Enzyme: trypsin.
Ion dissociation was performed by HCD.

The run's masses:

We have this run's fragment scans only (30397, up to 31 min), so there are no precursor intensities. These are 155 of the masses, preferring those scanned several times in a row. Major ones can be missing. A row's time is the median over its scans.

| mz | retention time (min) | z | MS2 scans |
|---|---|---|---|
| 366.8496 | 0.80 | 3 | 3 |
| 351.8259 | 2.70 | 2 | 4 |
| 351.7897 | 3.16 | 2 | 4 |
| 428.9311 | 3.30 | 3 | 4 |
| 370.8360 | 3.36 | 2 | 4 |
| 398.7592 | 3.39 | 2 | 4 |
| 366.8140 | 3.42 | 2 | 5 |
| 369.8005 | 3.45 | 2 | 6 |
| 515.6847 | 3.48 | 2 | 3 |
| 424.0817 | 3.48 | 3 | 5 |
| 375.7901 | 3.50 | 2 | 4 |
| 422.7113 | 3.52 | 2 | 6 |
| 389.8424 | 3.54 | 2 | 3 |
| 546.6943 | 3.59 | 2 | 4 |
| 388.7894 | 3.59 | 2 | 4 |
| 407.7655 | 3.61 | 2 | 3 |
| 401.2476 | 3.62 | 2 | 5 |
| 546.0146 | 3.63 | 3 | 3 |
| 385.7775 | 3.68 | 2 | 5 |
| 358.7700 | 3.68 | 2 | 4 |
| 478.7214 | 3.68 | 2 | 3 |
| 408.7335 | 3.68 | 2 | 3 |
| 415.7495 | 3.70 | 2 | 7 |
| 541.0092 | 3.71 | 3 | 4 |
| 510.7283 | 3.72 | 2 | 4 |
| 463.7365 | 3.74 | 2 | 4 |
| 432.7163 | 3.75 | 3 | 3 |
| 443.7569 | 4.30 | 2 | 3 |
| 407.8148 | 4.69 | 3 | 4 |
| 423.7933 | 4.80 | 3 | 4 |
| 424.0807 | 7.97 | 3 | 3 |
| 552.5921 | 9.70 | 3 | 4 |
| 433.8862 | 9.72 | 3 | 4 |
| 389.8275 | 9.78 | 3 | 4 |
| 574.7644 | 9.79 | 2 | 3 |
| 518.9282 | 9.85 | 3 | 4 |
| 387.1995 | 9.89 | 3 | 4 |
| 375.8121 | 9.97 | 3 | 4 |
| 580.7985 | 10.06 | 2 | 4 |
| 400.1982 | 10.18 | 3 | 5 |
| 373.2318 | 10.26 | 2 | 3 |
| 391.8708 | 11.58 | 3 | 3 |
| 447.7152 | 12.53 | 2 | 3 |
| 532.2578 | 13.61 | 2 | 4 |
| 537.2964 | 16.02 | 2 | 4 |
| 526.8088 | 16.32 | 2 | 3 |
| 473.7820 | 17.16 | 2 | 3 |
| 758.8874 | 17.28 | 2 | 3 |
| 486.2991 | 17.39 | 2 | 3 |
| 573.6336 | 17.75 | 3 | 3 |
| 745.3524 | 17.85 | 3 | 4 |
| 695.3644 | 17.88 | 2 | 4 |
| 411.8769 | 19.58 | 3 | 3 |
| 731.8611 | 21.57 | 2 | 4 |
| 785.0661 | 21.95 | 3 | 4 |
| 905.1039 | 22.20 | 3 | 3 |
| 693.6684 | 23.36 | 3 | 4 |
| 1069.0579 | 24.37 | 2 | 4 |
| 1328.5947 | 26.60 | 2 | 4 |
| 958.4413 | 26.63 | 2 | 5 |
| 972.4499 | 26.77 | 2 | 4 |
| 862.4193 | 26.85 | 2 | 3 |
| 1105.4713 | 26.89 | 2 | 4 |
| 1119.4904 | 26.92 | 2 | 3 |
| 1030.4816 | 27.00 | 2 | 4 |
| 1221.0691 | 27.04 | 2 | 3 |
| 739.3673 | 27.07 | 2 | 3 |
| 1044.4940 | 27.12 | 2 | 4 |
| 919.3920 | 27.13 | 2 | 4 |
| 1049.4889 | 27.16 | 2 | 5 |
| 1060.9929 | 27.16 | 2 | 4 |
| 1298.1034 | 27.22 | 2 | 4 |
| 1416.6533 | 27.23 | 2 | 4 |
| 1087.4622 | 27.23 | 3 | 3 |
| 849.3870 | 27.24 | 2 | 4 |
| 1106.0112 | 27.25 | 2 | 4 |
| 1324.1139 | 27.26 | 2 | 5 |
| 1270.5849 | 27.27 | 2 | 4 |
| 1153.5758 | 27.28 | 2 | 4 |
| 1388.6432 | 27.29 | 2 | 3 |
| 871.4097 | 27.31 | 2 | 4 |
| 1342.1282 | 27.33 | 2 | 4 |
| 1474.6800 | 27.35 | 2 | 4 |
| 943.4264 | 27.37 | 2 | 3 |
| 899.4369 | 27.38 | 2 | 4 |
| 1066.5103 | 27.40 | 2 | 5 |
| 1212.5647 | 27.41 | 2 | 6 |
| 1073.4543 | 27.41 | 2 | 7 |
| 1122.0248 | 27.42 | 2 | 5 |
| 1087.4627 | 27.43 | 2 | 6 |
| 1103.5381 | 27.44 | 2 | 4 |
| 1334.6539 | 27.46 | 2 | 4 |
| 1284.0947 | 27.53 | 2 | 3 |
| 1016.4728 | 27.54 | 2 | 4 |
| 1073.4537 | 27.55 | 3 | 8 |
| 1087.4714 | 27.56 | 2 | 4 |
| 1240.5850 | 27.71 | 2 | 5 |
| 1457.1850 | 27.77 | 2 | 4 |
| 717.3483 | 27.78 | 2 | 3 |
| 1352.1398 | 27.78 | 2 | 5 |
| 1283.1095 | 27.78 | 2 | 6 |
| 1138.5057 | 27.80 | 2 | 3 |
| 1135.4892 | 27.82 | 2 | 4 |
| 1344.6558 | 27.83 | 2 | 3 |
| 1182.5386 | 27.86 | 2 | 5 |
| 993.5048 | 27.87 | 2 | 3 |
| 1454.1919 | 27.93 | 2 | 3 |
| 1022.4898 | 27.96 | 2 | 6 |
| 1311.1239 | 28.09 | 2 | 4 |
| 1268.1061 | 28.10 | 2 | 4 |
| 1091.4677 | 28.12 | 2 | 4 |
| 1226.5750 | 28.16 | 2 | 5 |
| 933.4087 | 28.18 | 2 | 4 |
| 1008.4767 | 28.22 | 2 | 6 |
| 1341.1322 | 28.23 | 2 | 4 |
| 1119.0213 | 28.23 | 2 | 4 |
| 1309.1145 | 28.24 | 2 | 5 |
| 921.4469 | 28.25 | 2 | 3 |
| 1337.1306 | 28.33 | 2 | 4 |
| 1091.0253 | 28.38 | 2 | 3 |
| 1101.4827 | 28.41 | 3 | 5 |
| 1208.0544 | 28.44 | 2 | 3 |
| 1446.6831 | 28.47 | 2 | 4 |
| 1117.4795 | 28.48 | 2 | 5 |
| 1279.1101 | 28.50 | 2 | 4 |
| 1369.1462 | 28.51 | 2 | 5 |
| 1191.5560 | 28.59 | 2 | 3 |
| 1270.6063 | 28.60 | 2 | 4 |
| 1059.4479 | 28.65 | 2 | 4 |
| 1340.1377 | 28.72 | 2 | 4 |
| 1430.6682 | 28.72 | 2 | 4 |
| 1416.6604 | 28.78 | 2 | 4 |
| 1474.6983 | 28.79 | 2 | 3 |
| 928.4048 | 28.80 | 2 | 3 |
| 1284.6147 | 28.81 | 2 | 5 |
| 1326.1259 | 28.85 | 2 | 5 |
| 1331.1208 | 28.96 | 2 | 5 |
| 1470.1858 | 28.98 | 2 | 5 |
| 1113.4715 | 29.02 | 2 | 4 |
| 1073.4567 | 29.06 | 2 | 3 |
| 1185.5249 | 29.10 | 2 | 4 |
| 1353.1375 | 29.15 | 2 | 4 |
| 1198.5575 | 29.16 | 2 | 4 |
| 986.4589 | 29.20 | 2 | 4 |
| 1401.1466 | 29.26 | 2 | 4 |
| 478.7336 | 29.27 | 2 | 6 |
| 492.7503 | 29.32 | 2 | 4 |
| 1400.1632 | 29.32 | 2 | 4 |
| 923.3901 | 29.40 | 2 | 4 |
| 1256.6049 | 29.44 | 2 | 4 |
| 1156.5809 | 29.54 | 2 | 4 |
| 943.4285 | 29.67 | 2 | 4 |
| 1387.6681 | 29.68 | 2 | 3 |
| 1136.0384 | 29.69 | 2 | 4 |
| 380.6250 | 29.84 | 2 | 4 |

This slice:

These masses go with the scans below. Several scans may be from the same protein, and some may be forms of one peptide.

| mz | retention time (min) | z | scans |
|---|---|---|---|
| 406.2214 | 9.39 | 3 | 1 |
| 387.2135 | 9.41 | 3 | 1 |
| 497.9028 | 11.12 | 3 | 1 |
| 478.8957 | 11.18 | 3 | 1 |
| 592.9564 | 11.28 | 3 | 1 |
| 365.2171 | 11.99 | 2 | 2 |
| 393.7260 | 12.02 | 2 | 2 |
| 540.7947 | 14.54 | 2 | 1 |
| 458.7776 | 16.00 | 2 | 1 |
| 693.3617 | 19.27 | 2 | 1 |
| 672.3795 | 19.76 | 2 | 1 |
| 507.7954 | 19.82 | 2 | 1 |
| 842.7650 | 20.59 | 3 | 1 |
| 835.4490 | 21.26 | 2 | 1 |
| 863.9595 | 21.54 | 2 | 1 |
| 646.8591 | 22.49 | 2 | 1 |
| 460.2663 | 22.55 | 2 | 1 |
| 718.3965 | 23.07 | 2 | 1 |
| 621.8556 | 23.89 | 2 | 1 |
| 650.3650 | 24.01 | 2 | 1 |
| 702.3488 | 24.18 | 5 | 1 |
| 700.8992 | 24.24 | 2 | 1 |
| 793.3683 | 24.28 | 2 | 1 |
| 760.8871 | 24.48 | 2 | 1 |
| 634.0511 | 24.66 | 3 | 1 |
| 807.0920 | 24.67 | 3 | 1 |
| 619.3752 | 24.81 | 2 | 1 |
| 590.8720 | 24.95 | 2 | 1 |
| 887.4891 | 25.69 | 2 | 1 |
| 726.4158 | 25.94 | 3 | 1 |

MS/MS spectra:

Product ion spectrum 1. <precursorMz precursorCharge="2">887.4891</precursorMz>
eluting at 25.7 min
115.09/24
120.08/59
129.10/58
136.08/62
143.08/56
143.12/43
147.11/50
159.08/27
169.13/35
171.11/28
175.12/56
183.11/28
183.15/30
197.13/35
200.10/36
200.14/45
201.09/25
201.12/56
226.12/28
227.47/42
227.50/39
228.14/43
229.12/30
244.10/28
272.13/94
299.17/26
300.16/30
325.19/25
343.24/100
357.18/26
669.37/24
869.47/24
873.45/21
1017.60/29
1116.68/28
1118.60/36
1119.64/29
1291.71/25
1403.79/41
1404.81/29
Match: AAEVGTEVDLFSLVPVK (probable)
Fragment matches:
147.11 y1
343.24 y3
1017.60 y9
1116.68 y10
1403.79 y13
143.08 b2
272.13 b3
129.10 y1-H2O
115.09 a2
300.16 int AEV
357.18 int AEVG
120.08 imm. F

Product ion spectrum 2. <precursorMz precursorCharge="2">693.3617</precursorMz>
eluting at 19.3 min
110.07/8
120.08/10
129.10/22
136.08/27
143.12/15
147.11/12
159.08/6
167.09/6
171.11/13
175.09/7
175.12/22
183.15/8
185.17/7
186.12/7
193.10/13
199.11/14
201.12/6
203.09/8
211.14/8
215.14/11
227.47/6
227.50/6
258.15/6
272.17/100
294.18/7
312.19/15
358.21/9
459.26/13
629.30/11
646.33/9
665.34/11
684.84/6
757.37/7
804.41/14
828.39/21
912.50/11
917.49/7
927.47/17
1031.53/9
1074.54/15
Match: TPLFVAQGANDPR (confident)
Fragment matches:
175.12 y1
272.17 y2
629.30 y6
757.37 y7
828.39 y8
927.47 y9
1074.54 y10
199.11 b2
312.19 b3
459.26 b4
294.18 b3-H2O
171.11 a2
684.84 precursor-NH3^2
183.15 int PL-CO
211.14 int PL
358.21 int PLF
120.08 imm. F

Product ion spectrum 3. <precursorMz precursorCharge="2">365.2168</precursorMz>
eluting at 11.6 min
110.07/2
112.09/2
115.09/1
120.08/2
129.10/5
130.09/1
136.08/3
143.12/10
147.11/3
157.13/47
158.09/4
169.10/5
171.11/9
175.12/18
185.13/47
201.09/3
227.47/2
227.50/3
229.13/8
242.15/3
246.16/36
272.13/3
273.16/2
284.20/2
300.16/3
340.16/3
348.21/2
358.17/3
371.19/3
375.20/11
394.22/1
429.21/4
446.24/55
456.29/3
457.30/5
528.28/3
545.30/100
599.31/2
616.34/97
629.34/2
Match: IAVAEAR (confident)
Fragment matches:
175.12 y1
246.16 y2
375.20 y3
446.24 y4
545.30 y5
273.16 y5^2
616.34 y6
185.13 b2
284.20 b3
158.09 y1-NH3
229.13 y2-NH3
358.17 y3-NH3
429.21 y4-NH3
528.28 y5-NH3
599.31 y6-NH3
300.16 y6-NH3^2
157.13 a2
143.12 int AV-CO
171.11 int AV
201.09 int AE
242.15 int AVA
272.13 int AEA
371.19 int AVAE
112.09 imm. R-NH3

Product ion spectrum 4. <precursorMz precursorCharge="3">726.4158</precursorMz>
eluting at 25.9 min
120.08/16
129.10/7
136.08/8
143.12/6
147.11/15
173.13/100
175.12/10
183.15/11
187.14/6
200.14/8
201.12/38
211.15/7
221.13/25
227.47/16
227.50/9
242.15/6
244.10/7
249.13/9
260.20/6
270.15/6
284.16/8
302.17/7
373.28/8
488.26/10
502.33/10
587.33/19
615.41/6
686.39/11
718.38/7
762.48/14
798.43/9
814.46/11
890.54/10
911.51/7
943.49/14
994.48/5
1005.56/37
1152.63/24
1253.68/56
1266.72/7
Match: ITNIQEVLPLLEQVVQQGR (probable)
Fragment matches:
175.12 y1
488.26 y4
587.33 y5
686.39 y6
814.46 y7
943.49 y8
1266.72 y11
798.43 b7
911.51 b8
1152.63 y10-NH3
187.14 a2

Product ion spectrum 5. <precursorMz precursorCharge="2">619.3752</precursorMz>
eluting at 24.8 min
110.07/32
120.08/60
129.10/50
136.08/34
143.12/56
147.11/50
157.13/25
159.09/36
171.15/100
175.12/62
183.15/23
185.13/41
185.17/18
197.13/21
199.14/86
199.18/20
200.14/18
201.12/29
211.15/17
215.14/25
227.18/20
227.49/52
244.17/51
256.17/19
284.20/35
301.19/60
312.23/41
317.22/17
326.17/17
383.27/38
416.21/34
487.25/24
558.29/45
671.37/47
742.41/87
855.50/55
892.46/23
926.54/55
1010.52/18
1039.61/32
Match: VVIAIALAAD(cam)PK (likely)
Fragment matches:
147.11 y1
244.17 y2
416.21 y3
487.25 y4
558.29 y5
671.37 y6
742.41 y7
855.50 y8
926.54 y9
1039.61 y10
199.14 b2
312.23 b3
383.27 b4
129.10 y1-H2O
171.15 a2
157.13 int IA-CO
185.13 int IA
256.17 int AIA
284.20 int VIA

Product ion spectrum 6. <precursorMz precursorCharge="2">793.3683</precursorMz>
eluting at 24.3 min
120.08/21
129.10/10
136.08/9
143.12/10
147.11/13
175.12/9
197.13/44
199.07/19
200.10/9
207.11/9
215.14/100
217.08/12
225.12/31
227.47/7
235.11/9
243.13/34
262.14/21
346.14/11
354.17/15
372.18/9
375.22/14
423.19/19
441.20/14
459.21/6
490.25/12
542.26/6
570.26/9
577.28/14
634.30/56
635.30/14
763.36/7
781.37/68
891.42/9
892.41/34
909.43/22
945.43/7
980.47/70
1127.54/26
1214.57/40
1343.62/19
Match: ELESFAQFGSDLDK (confident)
Fragment matches:
147.11 y1
262.14 y2
375.22 y3
490.25 y4
577.28 y5
634.30 y6
781.37 y7
909.43 y8
980.47 y9
1127.54 y10
1214.57 y11
1343.62 y12
243.13 b2
372.18 b3
459.21 b4
129.10 y1-H2O
763.36 y7-H2O
891.42 y8-H2O
892.41 y8-NH3
225.12 b2-H2O
354.17 b3-H2O
441.20 b4-H2O
215.14 a2
199.07 int ES-H2O
200.10 int AQ
207.11 int SF-CO
217.08 int ES
235.11 int SF
120.08 imm. F

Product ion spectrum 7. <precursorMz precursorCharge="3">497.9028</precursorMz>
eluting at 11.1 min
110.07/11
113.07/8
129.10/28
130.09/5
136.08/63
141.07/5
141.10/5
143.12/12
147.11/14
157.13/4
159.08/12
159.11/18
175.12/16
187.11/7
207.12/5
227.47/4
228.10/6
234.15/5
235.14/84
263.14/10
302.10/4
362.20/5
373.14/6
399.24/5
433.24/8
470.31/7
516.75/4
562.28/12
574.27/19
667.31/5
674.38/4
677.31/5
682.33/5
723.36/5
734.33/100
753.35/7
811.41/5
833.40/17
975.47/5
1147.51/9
Match: GTSVDGD(cam)EELERK (possible); or GTSVDGDE(cam)ELERK (unlikely)
Same sequence; the site is what is uncertain.
Fragment matches under the best match:
147.11 y1
674.38 y5
975.47 y7
516.75 y8^2
1147.51 y9
574.27 y9^2
667.31 y11^2
159.08 b2
129.10 y1-H2O
130.09 y1-NH3
141.07 b2-H2O
228.10 b3-H2O

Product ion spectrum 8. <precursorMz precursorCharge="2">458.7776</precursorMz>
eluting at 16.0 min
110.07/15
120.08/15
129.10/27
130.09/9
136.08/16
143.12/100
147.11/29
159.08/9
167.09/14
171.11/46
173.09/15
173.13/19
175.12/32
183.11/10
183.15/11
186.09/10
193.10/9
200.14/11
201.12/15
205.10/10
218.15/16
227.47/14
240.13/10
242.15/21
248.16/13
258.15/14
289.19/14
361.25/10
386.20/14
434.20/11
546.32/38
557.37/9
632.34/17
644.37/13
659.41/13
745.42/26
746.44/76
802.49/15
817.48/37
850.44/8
Match: VASLGQITK (confident)
Fragment matches:
147.11 y1
248.16 y2
361.25 y3
546.32 y5
659.41 y6
746.44 y7
817.48 y8
171.11 b2
258.15 b3
129.10 y1-H2O
130.09 y1-NH3
240.13 b3-H2O
143.12 a2
159.08 int AS
173.13 int SL-CO
183.11 int SL-H2O
186.09 int GQ
201.12 int SL
242.15 int QI
386.20 int SLGQ

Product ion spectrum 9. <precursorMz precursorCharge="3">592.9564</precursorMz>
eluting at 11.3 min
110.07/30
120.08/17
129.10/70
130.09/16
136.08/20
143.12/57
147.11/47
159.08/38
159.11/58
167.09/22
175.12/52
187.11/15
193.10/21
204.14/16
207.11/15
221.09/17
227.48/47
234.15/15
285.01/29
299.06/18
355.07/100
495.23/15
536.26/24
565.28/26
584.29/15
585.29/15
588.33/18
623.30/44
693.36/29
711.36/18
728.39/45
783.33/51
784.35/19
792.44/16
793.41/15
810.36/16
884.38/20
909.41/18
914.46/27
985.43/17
Match: SVNGHVVVTTC(cam)STNSSK (confident)
Fragment matches:
147.11 y1
234.15 y2
536.26 y5
623.30 y6
783.33 y7
884.38 y8
985.43 y9
187.11 b2
495.23 b5
693.36 b7
792.44 b8
129.10 y1-H2O
130.09 y1-NH3
159.11 a2
110.07 imm. H

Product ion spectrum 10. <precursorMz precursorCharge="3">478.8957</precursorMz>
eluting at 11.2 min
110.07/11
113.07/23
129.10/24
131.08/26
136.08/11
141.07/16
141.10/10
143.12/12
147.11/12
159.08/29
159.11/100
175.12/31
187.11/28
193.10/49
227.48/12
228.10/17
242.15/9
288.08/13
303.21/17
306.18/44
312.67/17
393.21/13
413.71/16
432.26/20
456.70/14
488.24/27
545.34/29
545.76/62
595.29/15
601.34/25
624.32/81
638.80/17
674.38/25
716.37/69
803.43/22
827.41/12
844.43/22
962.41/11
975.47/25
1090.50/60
Match: GTSVDGDEELERK (confident)
Fragment matches:
147.11 y1
303.21 y2
432.26 y3
545.34 y4
674.38 y5
803.43 y6
975.47 y8
488.24 y8^2
1090.50 y9
545.76 y9^2
595.29 y10^2
638.80 y11^2
159.08 b2
129.10 y1-H2O
393.21 y6-H2O^2
141.07 b2-H2O
228.10 b3-H2O
131.08 a2
159.11 int SV-CO
187.11 int SV
288.08 int DGD

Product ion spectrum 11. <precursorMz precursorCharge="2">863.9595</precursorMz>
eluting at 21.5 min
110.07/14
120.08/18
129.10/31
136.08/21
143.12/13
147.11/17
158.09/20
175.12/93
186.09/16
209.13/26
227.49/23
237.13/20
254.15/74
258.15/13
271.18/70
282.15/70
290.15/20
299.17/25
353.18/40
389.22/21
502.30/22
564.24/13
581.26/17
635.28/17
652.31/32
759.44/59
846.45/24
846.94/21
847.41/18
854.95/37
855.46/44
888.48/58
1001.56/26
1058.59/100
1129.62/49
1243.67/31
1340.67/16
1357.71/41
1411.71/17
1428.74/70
Match: not identified

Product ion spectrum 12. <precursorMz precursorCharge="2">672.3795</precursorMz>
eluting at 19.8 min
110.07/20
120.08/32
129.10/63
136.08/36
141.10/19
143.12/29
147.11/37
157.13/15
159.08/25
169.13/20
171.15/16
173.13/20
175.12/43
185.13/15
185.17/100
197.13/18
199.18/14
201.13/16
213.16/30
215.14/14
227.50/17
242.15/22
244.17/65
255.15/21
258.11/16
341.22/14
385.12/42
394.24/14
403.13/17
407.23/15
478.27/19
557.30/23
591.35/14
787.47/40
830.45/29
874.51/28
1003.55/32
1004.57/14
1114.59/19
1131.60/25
Match: VIQESPVIAYPK (confident)
Fragment matches:
147.11 y1
244.17 y2
407.23 y3
478.27 y4
591.35 y5
787.47 y7
394.24 y7^2
874.51 y8
1003.55 y9
1131.60 y10
213.16 b2
341.22 b3
557.30 b5
129.10 y1-H2O
1114.59 y10-NH3
185.17 a2
157.13 int IA-CO
185.13 int IA
136.08 imm. Y

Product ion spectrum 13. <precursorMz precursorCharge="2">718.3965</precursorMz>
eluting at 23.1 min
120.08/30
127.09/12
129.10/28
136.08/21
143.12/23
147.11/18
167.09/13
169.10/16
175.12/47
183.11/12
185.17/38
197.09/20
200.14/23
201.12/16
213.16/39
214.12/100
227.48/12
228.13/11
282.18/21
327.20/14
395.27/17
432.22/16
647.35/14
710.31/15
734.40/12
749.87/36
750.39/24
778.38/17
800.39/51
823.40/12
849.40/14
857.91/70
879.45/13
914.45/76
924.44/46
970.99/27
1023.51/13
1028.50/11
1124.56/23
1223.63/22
Match: IVVTVTIYDAEGR (confident)
Fragment matches:
175.12 y1
432.22 y4
710.31 y6
823.40 y7
924.44 y8
1023.51 y9
1124.56 y10
1223.63 y11
213.16 b2
395.27 b4-H2O
185.17 a2
136.08 imm. Y

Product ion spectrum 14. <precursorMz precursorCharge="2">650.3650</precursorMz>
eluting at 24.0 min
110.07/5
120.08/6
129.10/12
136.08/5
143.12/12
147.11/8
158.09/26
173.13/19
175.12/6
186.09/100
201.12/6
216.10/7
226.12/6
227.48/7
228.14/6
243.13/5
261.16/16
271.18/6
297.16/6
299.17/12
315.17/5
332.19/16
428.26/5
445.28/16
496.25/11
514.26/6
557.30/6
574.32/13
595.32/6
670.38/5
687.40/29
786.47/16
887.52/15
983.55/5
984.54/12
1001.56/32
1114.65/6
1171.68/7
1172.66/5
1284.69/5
Match: (cam)-AGINTVLELANK (probable)
Fragment matches:
147.11 y1
261.16 y2
332.19 y3
445.28 y4
574.32 y5
687.40 y6
786.47 y7
887.52 y8
1001.56 y9
1114.65 y10
1171.68 y11
186.09 b2
299.17 b3
514.26 b5
129.10 y1-H2O
315.17 y3-NH3
428.26 y4-NH3
557.30 y5-NH3
670.38 y6-NH3
983.55 y9-H2O
984.54 y9-NH3
496.25 b5-H2O
595.32 b6-H2O
158.09 a2
271.18 a3
173.13 int TV-CO
201.12 int TV
216.10 int NT
228.14 int IN
243.13 int LE

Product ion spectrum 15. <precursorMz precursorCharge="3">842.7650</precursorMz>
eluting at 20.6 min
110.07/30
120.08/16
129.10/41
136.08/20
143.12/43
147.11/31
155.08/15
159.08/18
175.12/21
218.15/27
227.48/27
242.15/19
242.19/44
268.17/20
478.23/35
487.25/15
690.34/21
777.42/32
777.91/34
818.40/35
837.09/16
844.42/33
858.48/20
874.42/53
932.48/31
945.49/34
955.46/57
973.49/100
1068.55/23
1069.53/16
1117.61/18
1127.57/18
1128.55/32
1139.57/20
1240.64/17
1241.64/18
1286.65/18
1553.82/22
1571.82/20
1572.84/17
Match: RQFQEGAGVPGLFAIHQDATGQAK (probable)
Fragment matches:
147.11 y1
218.15 y2
690.34 y7
818.40 y8
955.46 y9
478.23 y9^2
1068.55 y10
1139.57 y11
1286.65 y12
1553.82 y15
777.42 y15^2
874.42 b8
973.49 b9
487.25 b9^2
1127.57 b11
1240.64 b12
1571.82 b15
129.10 y1-H2O
777.91 b15-NH3^2
945.49 a9
837.09 precursor-NH3^3
155.08 int PG
159.08 int TG
268.17 int PGL
110.07 imm. H
120.08 imm. F
1241.64 b12 13C

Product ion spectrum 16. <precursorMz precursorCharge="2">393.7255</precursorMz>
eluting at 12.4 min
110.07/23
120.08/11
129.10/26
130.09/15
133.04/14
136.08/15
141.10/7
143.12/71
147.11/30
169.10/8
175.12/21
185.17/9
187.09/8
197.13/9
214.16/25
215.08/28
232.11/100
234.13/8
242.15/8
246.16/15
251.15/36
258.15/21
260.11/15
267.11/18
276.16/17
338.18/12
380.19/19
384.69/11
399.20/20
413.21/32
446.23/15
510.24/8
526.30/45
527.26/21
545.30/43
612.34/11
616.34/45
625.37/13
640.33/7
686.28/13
Compared with scan 3, the neutral mass is about 57.02 Da heavier. Recurring here: that scan's y1, y2, y4, y5 and y6. Shifted by that mass: scan 3's b2 to 242.15.
Match: (cam)-IAVAEAR (probable)
Fragment matches:
175.12 y1
246.16 y2
446.23 y4
545.30 y5
616.34 y6
242.15 b2
612.34 b6
143.12 a1
214.16 a2

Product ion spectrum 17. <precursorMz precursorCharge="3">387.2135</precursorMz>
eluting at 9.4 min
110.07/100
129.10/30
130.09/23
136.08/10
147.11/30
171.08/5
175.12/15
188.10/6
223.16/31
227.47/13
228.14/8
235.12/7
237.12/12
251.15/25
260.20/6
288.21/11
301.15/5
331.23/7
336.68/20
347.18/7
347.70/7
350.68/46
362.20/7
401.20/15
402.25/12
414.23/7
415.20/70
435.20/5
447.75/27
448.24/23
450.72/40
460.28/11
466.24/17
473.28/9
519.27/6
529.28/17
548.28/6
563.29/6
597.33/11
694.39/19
Match: HINTPHEALK (confident)
Fragment matches:
147.11 y1
260.20 y2
331.23 y3
460.28 y4
597.33 y5
694.39 y6
347.70 y6^2
251.15 b2
466.24 b4
563.29 b5
350.68 b6^2
415.20 b7^2
450.72 b8^2
129.10 y1-H2O
130.09 y1-NH3
347.18 b3-H2O
223.16 a2
228.14 int IN
435.20 int PHEA
548.28 int PHEAL
110.07 imm. H

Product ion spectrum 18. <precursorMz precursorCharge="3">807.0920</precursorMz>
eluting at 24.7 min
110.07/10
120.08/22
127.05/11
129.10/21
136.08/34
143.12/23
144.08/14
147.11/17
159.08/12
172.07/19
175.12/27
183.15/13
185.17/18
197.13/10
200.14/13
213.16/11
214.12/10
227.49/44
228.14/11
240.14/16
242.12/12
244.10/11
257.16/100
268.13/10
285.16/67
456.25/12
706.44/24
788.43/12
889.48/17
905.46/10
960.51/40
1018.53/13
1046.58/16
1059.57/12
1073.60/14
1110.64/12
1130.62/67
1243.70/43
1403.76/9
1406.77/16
Match: (cam)-NLVNLSSNNYLGLATNEELKR (probable)
Fragment matches:
175.12 y1
788.43 y6
889.48 y7
960.51 y8
1073.60 y9
1130.62 y10
1243.70 y11
1406.77 y12
1018.53 y18^2
172.07 b1
285.16 b2
200.14 y3-NH3^2
268.13 b2-NH3
144.08 a1
257.16 a2
185.17 int LV-CO
213.16 int LV
214.12 int VN
228.14 int NL
244.10 int NE
136.08 imm. Y

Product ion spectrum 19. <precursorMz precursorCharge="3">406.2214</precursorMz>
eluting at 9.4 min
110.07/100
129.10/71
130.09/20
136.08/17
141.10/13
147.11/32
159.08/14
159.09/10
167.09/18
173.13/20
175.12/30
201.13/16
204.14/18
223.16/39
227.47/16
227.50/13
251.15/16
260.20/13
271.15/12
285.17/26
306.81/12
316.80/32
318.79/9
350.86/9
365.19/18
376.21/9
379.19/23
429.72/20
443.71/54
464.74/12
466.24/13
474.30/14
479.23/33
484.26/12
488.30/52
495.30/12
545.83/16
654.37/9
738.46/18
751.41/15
Against scan 17, this peptide measures about 57.02 Da heavier. Shared peaks include scan 17's b2, b4, y1 and y2. Moved by the same mass, divided by the ion's charge: scan 17's b6^2 to 379.19, b7^2 to 443.71, b8^2 to 479.23, y5 to 654.37, y6 to 751.41.
Match: HINTPH(cam)EALK (possible); or HINTPHE(cam)ALK (unlikely)
Same sequence; the site is what is uncertain.
Fragment matches under the best match:
147.11 y1
260.20 y2
654.37 y5
751.41 y6
376.21 y6^2
251.15 b2
365.19 b3
466.24 b4
379.19 b6^2
443.71 b7^2
479.23 b8^2
129.10 y1-H2O
130.09 y1-NH3
223.16 a2
110.07 imm. H

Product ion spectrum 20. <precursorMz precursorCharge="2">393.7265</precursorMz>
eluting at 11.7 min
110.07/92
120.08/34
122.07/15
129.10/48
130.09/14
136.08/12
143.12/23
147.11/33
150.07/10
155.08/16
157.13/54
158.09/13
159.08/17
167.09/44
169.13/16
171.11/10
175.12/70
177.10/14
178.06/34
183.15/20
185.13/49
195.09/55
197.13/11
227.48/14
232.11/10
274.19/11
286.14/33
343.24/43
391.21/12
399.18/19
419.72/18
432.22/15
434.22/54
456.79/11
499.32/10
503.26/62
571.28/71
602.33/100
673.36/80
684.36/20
Relative to scan 3, this peptide measures about 57.02 Da heavier. The peaks in common include that scan's b2 and y1. Shifted by that mass: scan 3's y3 to 432.22, y4 to 503.26, y5 to 602.33, y6 to 673.36.
Match: IAVAE(cam)AR (likely)
Fragment matches:
175.12 y1
432.22 y3
503.26 y4
602.33 y5
673.36 y6
185.13 b2
158.09 y1-NH3
157.13 a2

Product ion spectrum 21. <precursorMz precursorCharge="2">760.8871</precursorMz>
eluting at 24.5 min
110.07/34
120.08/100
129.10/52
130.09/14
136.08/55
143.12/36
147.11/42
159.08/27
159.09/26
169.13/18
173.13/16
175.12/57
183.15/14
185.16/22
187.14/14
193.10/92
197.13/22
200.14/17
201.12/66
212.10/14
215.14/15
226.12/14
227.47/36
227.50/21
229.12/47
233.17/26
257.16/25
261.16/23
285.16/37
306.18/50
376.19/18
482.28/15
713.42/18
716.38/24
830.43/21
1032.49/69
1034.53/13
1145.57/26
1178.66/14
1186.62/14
Match: DLFISDNPETLTR (probable)
Fragment matches:
175.12 y1
716.38 y6
830.43 y7
1032.49 y9
1145.57 y10
229.12 b2
376.19 b3
201.12 a2
120.08 imm. F

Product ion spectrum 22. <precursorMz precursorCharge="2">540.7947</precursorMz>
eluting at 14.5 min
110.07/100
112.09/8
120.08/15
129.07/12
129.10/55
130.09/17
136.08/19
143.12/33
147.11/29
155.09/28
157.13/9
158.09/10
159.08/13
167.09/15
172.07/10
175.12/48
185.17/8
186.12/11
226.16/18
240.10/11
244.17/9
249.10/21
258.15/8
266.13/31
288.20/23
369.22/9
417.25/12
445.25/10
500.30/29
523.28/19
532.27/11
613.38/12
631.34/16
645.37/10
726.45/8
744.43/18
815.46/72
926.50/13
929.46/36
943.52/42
Match: HQAIVDEIR (confident)
Fragment matches:
175.12 y1
288.20 y2
417.25 y3
532.27 y4
631.34 y5
744.43 y6
815.46 y7
943.52 y8
266.13 b2
158.09 y1-NH3
926.50 y8-NH3
249.10 b2-NH3
110.07 imm. H
112.09 imm. R-NH3

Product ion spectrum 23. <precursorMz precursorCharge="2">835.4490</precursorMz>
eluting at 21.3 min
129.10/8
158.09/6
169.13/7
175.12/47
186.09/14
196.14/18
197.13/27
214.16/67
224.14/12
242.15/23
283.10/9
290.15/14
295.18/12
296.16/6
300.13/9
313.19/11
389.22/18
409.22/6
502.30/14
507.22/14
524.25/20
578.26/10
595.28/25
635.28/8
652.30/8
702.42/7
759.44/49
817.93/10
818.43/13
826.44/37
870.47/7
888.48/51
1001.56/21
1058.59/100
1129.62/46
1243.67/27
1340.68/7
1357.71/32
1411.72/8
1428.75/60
Match: QIANNAGLEGSIIVDR (confident)
Fragment matches:
175.12 y1
290.15 y2
389.22 y3
502.30 y4
702.42 y6
759.44 y7
888.48 y8
1001.56 y9
1058.59 y10
1129.62 y11
1243.67 y12
1357.71 y13
1428.75 y14
242.15 b2
313.19 b3
158.09 y1-NH3
870.47 y8-H2O
1340.68 y13-NH3
1411.72 y14-NH3
224.14 b2-H2O
295.18 b3-H2O
296.16 b3-NH3
409.22 b4-H2O
524.25 b5-NH3
595.28 b6-NH3
652.30 b7-NH3
214.16 a2
826.44 precursor-H2O^2
186.09 int AN
300.13 int ANN

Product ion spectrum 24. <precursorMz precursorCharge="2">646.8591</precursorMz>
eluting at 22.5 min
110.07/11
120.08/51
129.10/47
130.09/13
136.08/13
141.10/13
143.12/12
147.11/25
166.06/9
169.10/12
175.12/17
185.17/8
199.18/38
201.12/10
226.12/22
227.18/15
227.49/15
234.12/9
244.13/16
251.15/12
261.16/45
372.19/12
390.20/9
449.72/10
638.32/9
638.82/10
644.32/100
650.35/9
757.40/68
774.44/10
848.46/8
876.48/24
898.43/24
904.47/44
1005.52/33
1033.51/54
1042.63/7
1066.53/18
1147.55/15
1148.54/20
Match: LLEYSGIEIAGK (probable)
Fragment matches:
147.11 y1
774.44 y8
1066.53 y10
227.18 b2
129.10 y1-H2O
130.09 y1-NH3
757.40 y8-NH3
199.18 a2
136.08 imm. Y

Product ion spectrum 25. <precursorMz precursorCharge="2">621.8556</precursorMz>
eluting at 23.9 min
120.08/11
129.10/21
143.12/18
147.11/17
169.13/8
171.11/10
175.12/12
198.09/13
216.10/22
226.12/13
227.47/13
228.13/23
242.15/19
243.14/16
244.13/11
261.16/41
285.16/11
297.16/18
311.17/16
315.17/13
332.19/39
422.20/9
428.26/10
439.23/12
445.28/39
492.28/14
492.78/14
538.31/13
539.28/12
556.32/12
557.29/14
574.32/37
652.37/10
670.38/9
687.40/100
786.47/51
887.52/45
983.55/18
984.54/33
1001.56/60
Against scan 14, this peptide measures about 57.02 Da lighter. Recurring here: scan 14's y2, y3, y4, y5, y6, y7, y8 and y9. Shifted by that mass: that scan's b3 to 242.15.
Match: AGINTVLELANK (confident)
Fragment matches:
147.11 y1
261.16 y2
332.19 y3
445.28 y4
574.32 y5
687.40 y6
786.47 y7
887.52 y8
1001.56 y9
242.15 b3
556.32 b6
129.10 y1-H2O
244.13 y2-NH3
315.17 y3-NH3
428.26 y4-NH3
557.29 y5-NH3
670.38 y6-NH3
983.55 y9-H2O
984.54 y9-NH3
492.28 y9-H2O^2
439.23 b5-H2O
538.31 b6-H2O
539.28 b6-NH3
652.37 b7-NH3
143.12 int GI-CO
171.11 int GI
198.09 int NT-H2O
216.10 int NT
228.13 int IN
285.16 int GIN
492.78 y9-H2O^2 13C

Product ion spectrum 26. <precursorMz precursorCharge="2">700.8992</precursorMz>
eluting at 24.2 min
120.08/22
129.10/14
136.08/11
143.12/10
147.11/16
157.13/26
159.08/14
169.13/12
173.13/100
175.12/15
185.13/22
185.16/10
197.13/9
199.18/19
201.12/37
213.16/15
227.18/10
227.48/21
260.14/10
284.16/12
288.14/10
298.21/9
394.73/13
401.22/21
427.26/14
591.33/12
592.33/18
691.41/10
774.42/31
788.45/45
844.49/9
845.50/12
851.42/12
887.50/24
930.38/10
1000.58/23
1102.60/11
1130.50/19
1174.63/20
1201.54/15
Match: unknown

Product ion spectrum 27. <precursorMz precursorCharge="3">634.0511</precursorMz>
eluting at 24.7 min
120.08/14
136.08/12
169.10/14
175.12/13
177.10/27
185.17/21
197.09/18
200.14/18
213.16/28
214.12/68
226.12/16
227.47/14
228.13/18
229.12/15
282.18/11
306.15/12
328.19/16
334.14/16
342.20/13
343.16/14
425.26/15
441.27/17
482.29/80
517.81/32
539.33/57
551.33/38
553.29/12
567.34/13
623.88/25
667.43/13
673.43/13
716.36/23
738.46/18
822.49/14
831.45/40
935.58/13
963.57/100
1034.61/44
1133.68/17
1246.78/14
Match: VNLDLVLVAPQAKPPVAR (confident)
Fragment matches:
175.12 y1
539.33 y5
667.43 y6
738.46 y7
963.57 y9
482.29 y9^2
517.81 y10^2
1133.68 y11
567.34 y11^2
1246.78 y12
623.88 y12^2
214.12 b2
1034.61 b10
197.09 b2-NH3
169.10 int AP
185.17 int LV-CO
200.14 int AK
213.16 int LV
226.12 int PQ
228.13 int NL
229.12 int LD
328.19 int DLV
342.20 int LDL
343.16 int NLD
441.27 int LDLV

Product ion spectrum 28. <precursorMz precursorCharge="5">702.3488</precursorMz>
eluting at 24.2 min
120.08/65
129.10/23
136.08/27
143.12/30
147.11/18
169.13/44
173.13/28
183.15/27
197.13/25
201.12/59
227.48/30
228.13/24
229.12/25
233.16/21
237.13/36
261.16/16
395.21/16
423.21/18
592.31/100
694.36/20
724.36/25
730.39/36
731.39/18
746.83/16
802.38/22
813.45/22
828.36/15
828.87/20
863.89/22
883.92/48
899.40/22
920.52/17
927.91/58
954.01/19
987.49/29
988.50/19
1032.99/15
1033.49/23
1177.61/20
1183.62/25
Match: VHWTGIC(cam)GSDLHEYAAGPIFIPVEQPHYVSK (probable)
Fragment matches:
147.11 y1
730.39 y6
987.49 y8
1183.62 y10
592.31 y10^2
395.21 y10^3
237.13 b2
423.21 b3
694.36 b6
746.83 b13^2
828.36 b14^2
863.89 b15^2
899.40 b16^2
927.91 b17^2
1032.99 b19^2
129.10 y1-H2O
169.13 int PV-CO
197.13 int PV
201.12 int DL-CO
229.12 int DL
233.16 int IF-CO
261.16 int IF
120.08 imm. F
136.08 imm. Y
828.87 b14^2 13C
1033.49 b19^2 13C

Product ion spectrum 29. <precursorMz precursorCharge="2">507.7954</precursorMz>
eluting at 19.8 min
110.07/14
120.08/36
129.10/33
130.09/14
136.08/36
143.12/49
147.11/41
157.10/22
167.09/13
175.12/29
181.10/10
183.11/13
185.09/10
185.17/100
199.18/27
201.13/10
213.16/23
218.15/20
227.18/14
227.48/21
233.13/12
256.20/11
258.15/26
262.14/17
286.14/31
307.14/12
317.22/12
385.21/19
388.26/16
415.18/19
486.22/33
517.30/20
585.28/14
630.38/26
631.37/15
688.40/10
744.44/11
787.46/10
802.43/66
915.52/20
Match: VLD(cam)IEAVAK (probable)
Fragment matches:
147.11 y1
218.15 y2
317.22 y3
388.26 y4
517.30 y5
630.38 y6
802.43 y7
915.52 y8
213.16 b2
385.21 b3
129.10 y1-H2O
130.09 y1-NH3
201.13 y2-NH3
185.17 a2
258.15 int LD(cam)-CO
286.14 int LD(cam)
415.18 int D(cam)IE
486.22 int D(cam)IEA

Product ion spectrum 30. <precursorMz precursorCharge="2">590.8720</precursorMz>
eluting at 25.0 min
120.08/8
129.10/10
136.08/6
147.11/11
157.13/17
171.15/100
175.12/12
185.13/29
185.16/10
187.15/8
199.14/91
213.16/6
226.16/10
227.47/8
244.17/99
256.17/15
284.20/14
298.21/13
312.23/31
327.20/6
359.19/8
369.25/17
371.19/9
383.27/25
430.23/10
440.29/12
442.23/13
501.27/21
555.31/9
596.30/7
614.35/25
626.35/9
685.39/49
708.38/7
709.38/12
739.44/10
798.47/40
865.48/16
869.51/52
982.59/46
Match: VVIAIALAADPK (confident)
Fragment matches:
147.11 y1
244.17 y2
359.19 y3
430.23 y4
501.27 y5
614.35 y6
685.39 y7
798.47 y8
869.51 y9
982.59 y10
199.14 b2
312.23 b3
383.27 b4
129.10 y1-H2O
226.16 y2-H2O
171.15 a2
157.13 int IA-CO
185.13 int IA
185.16 int VI-CO
213.16 int VI
256.17 int AIA
284.20 int VIA
298.21 int IAI
327.20 int ALAA
369.25 int IAIA
371.19 int LAAD

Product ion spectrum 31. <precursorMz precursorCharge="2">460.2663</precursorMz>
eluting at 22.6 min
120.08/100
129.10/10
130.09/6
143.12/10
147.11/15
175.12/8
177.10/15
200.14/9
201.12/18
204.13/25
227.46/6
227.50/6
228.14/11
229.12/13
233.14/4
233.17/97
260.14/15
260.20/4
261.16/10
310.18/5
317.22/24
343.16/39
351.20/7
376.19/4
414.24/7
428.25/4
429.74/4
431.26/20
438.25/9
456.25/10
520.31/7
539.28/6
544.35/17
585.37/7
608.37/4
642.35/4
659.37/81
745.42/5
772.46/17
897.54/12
Match: FIDINLGK (confident)
Fragment matches:
147.11 y1
204.13 y2
317.22 y3
431.26 y4
544.35 y5
659.37 y6
772.46 y7
261.16 b2
376.19 b3
129.10 y1-H2O
130.09 y1-NH3
414.24 y4-NH3
642.35 y6-NH3
233.17 a2
200.14 int IN-CO
201.12 int ID-CO
228.14 int IN
229.12 int ID
343.16 int DIN
456.25 int IDIN
120.08 imm. F

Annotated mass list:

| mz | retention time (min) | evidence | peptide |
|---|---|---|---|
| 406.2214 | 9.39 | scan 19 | HINTPH(cam)EALK (uncertain) |
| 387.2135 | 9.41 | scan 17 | HINTPHEALK |
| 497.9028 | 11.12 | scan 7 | GTSVDGD(cam)EELERK (only a guess) |
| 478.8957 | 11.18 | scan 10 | GTSVDGDEELERK |
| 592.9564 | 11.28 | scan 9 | SVNGHVVVTTC(cam)STNSSK |
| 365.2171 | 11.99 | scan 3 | IAVAEAR |
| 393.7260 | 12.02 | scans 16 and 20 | (cam)-IAVAEAR |
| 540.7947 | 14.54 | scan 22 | HQAIVDEIR |
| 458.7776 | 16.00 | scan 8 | VASLGQITK |
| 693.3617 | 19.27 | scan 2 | TPLFVAQGANDPR |
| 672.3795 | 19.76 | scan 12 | VIQESPVIAYPK |
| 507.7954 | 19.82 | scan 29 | VLD(cam)IEAVAK |
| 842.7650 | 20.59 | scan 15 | RQFQEGAGVPGLFAIHQDATGQAK |
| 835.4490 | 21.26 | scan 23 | QIANNAGLEGSIIVDR |
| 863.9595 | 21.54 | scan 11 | unknown |
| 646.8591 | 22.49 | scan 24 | LLEYSGIEIAGK |
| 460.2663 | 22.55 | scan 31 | FIDINLGK |
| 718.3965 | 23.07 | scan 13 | IVVTVTIYDAEGR |
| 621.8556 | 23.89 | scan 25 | AGINTVLELANK |
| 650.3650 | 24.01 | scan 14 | (cam)-AGINTVLELANK |
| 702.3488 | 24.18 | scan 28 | VHWTGIC(cam)GSDLHEYAAGPIFIPVEQPHYVSK |
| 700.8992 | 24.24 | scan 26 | unknown |
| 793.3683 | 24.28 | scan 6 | ELESFAQFGSDLDK |
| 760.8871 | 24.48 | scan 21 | DLFISDNPETLTR |
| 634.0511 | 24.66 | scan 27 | VNLDLVLVAPQAKPPVAR |
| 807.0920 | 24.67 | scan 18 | (cam)-NLVNLSSNNYLGLATNEELKR |
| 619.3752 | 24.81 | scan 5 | VVIAIALAAD(cam)PK (uncertain) |
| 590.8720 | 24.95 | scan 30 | VVIAIALAADPK |
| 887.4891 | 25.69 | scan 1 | AAEVGTEVDLFSLVPVK |
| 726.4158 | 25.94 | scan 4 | ITNIQEVLPLLEQVVQQGR |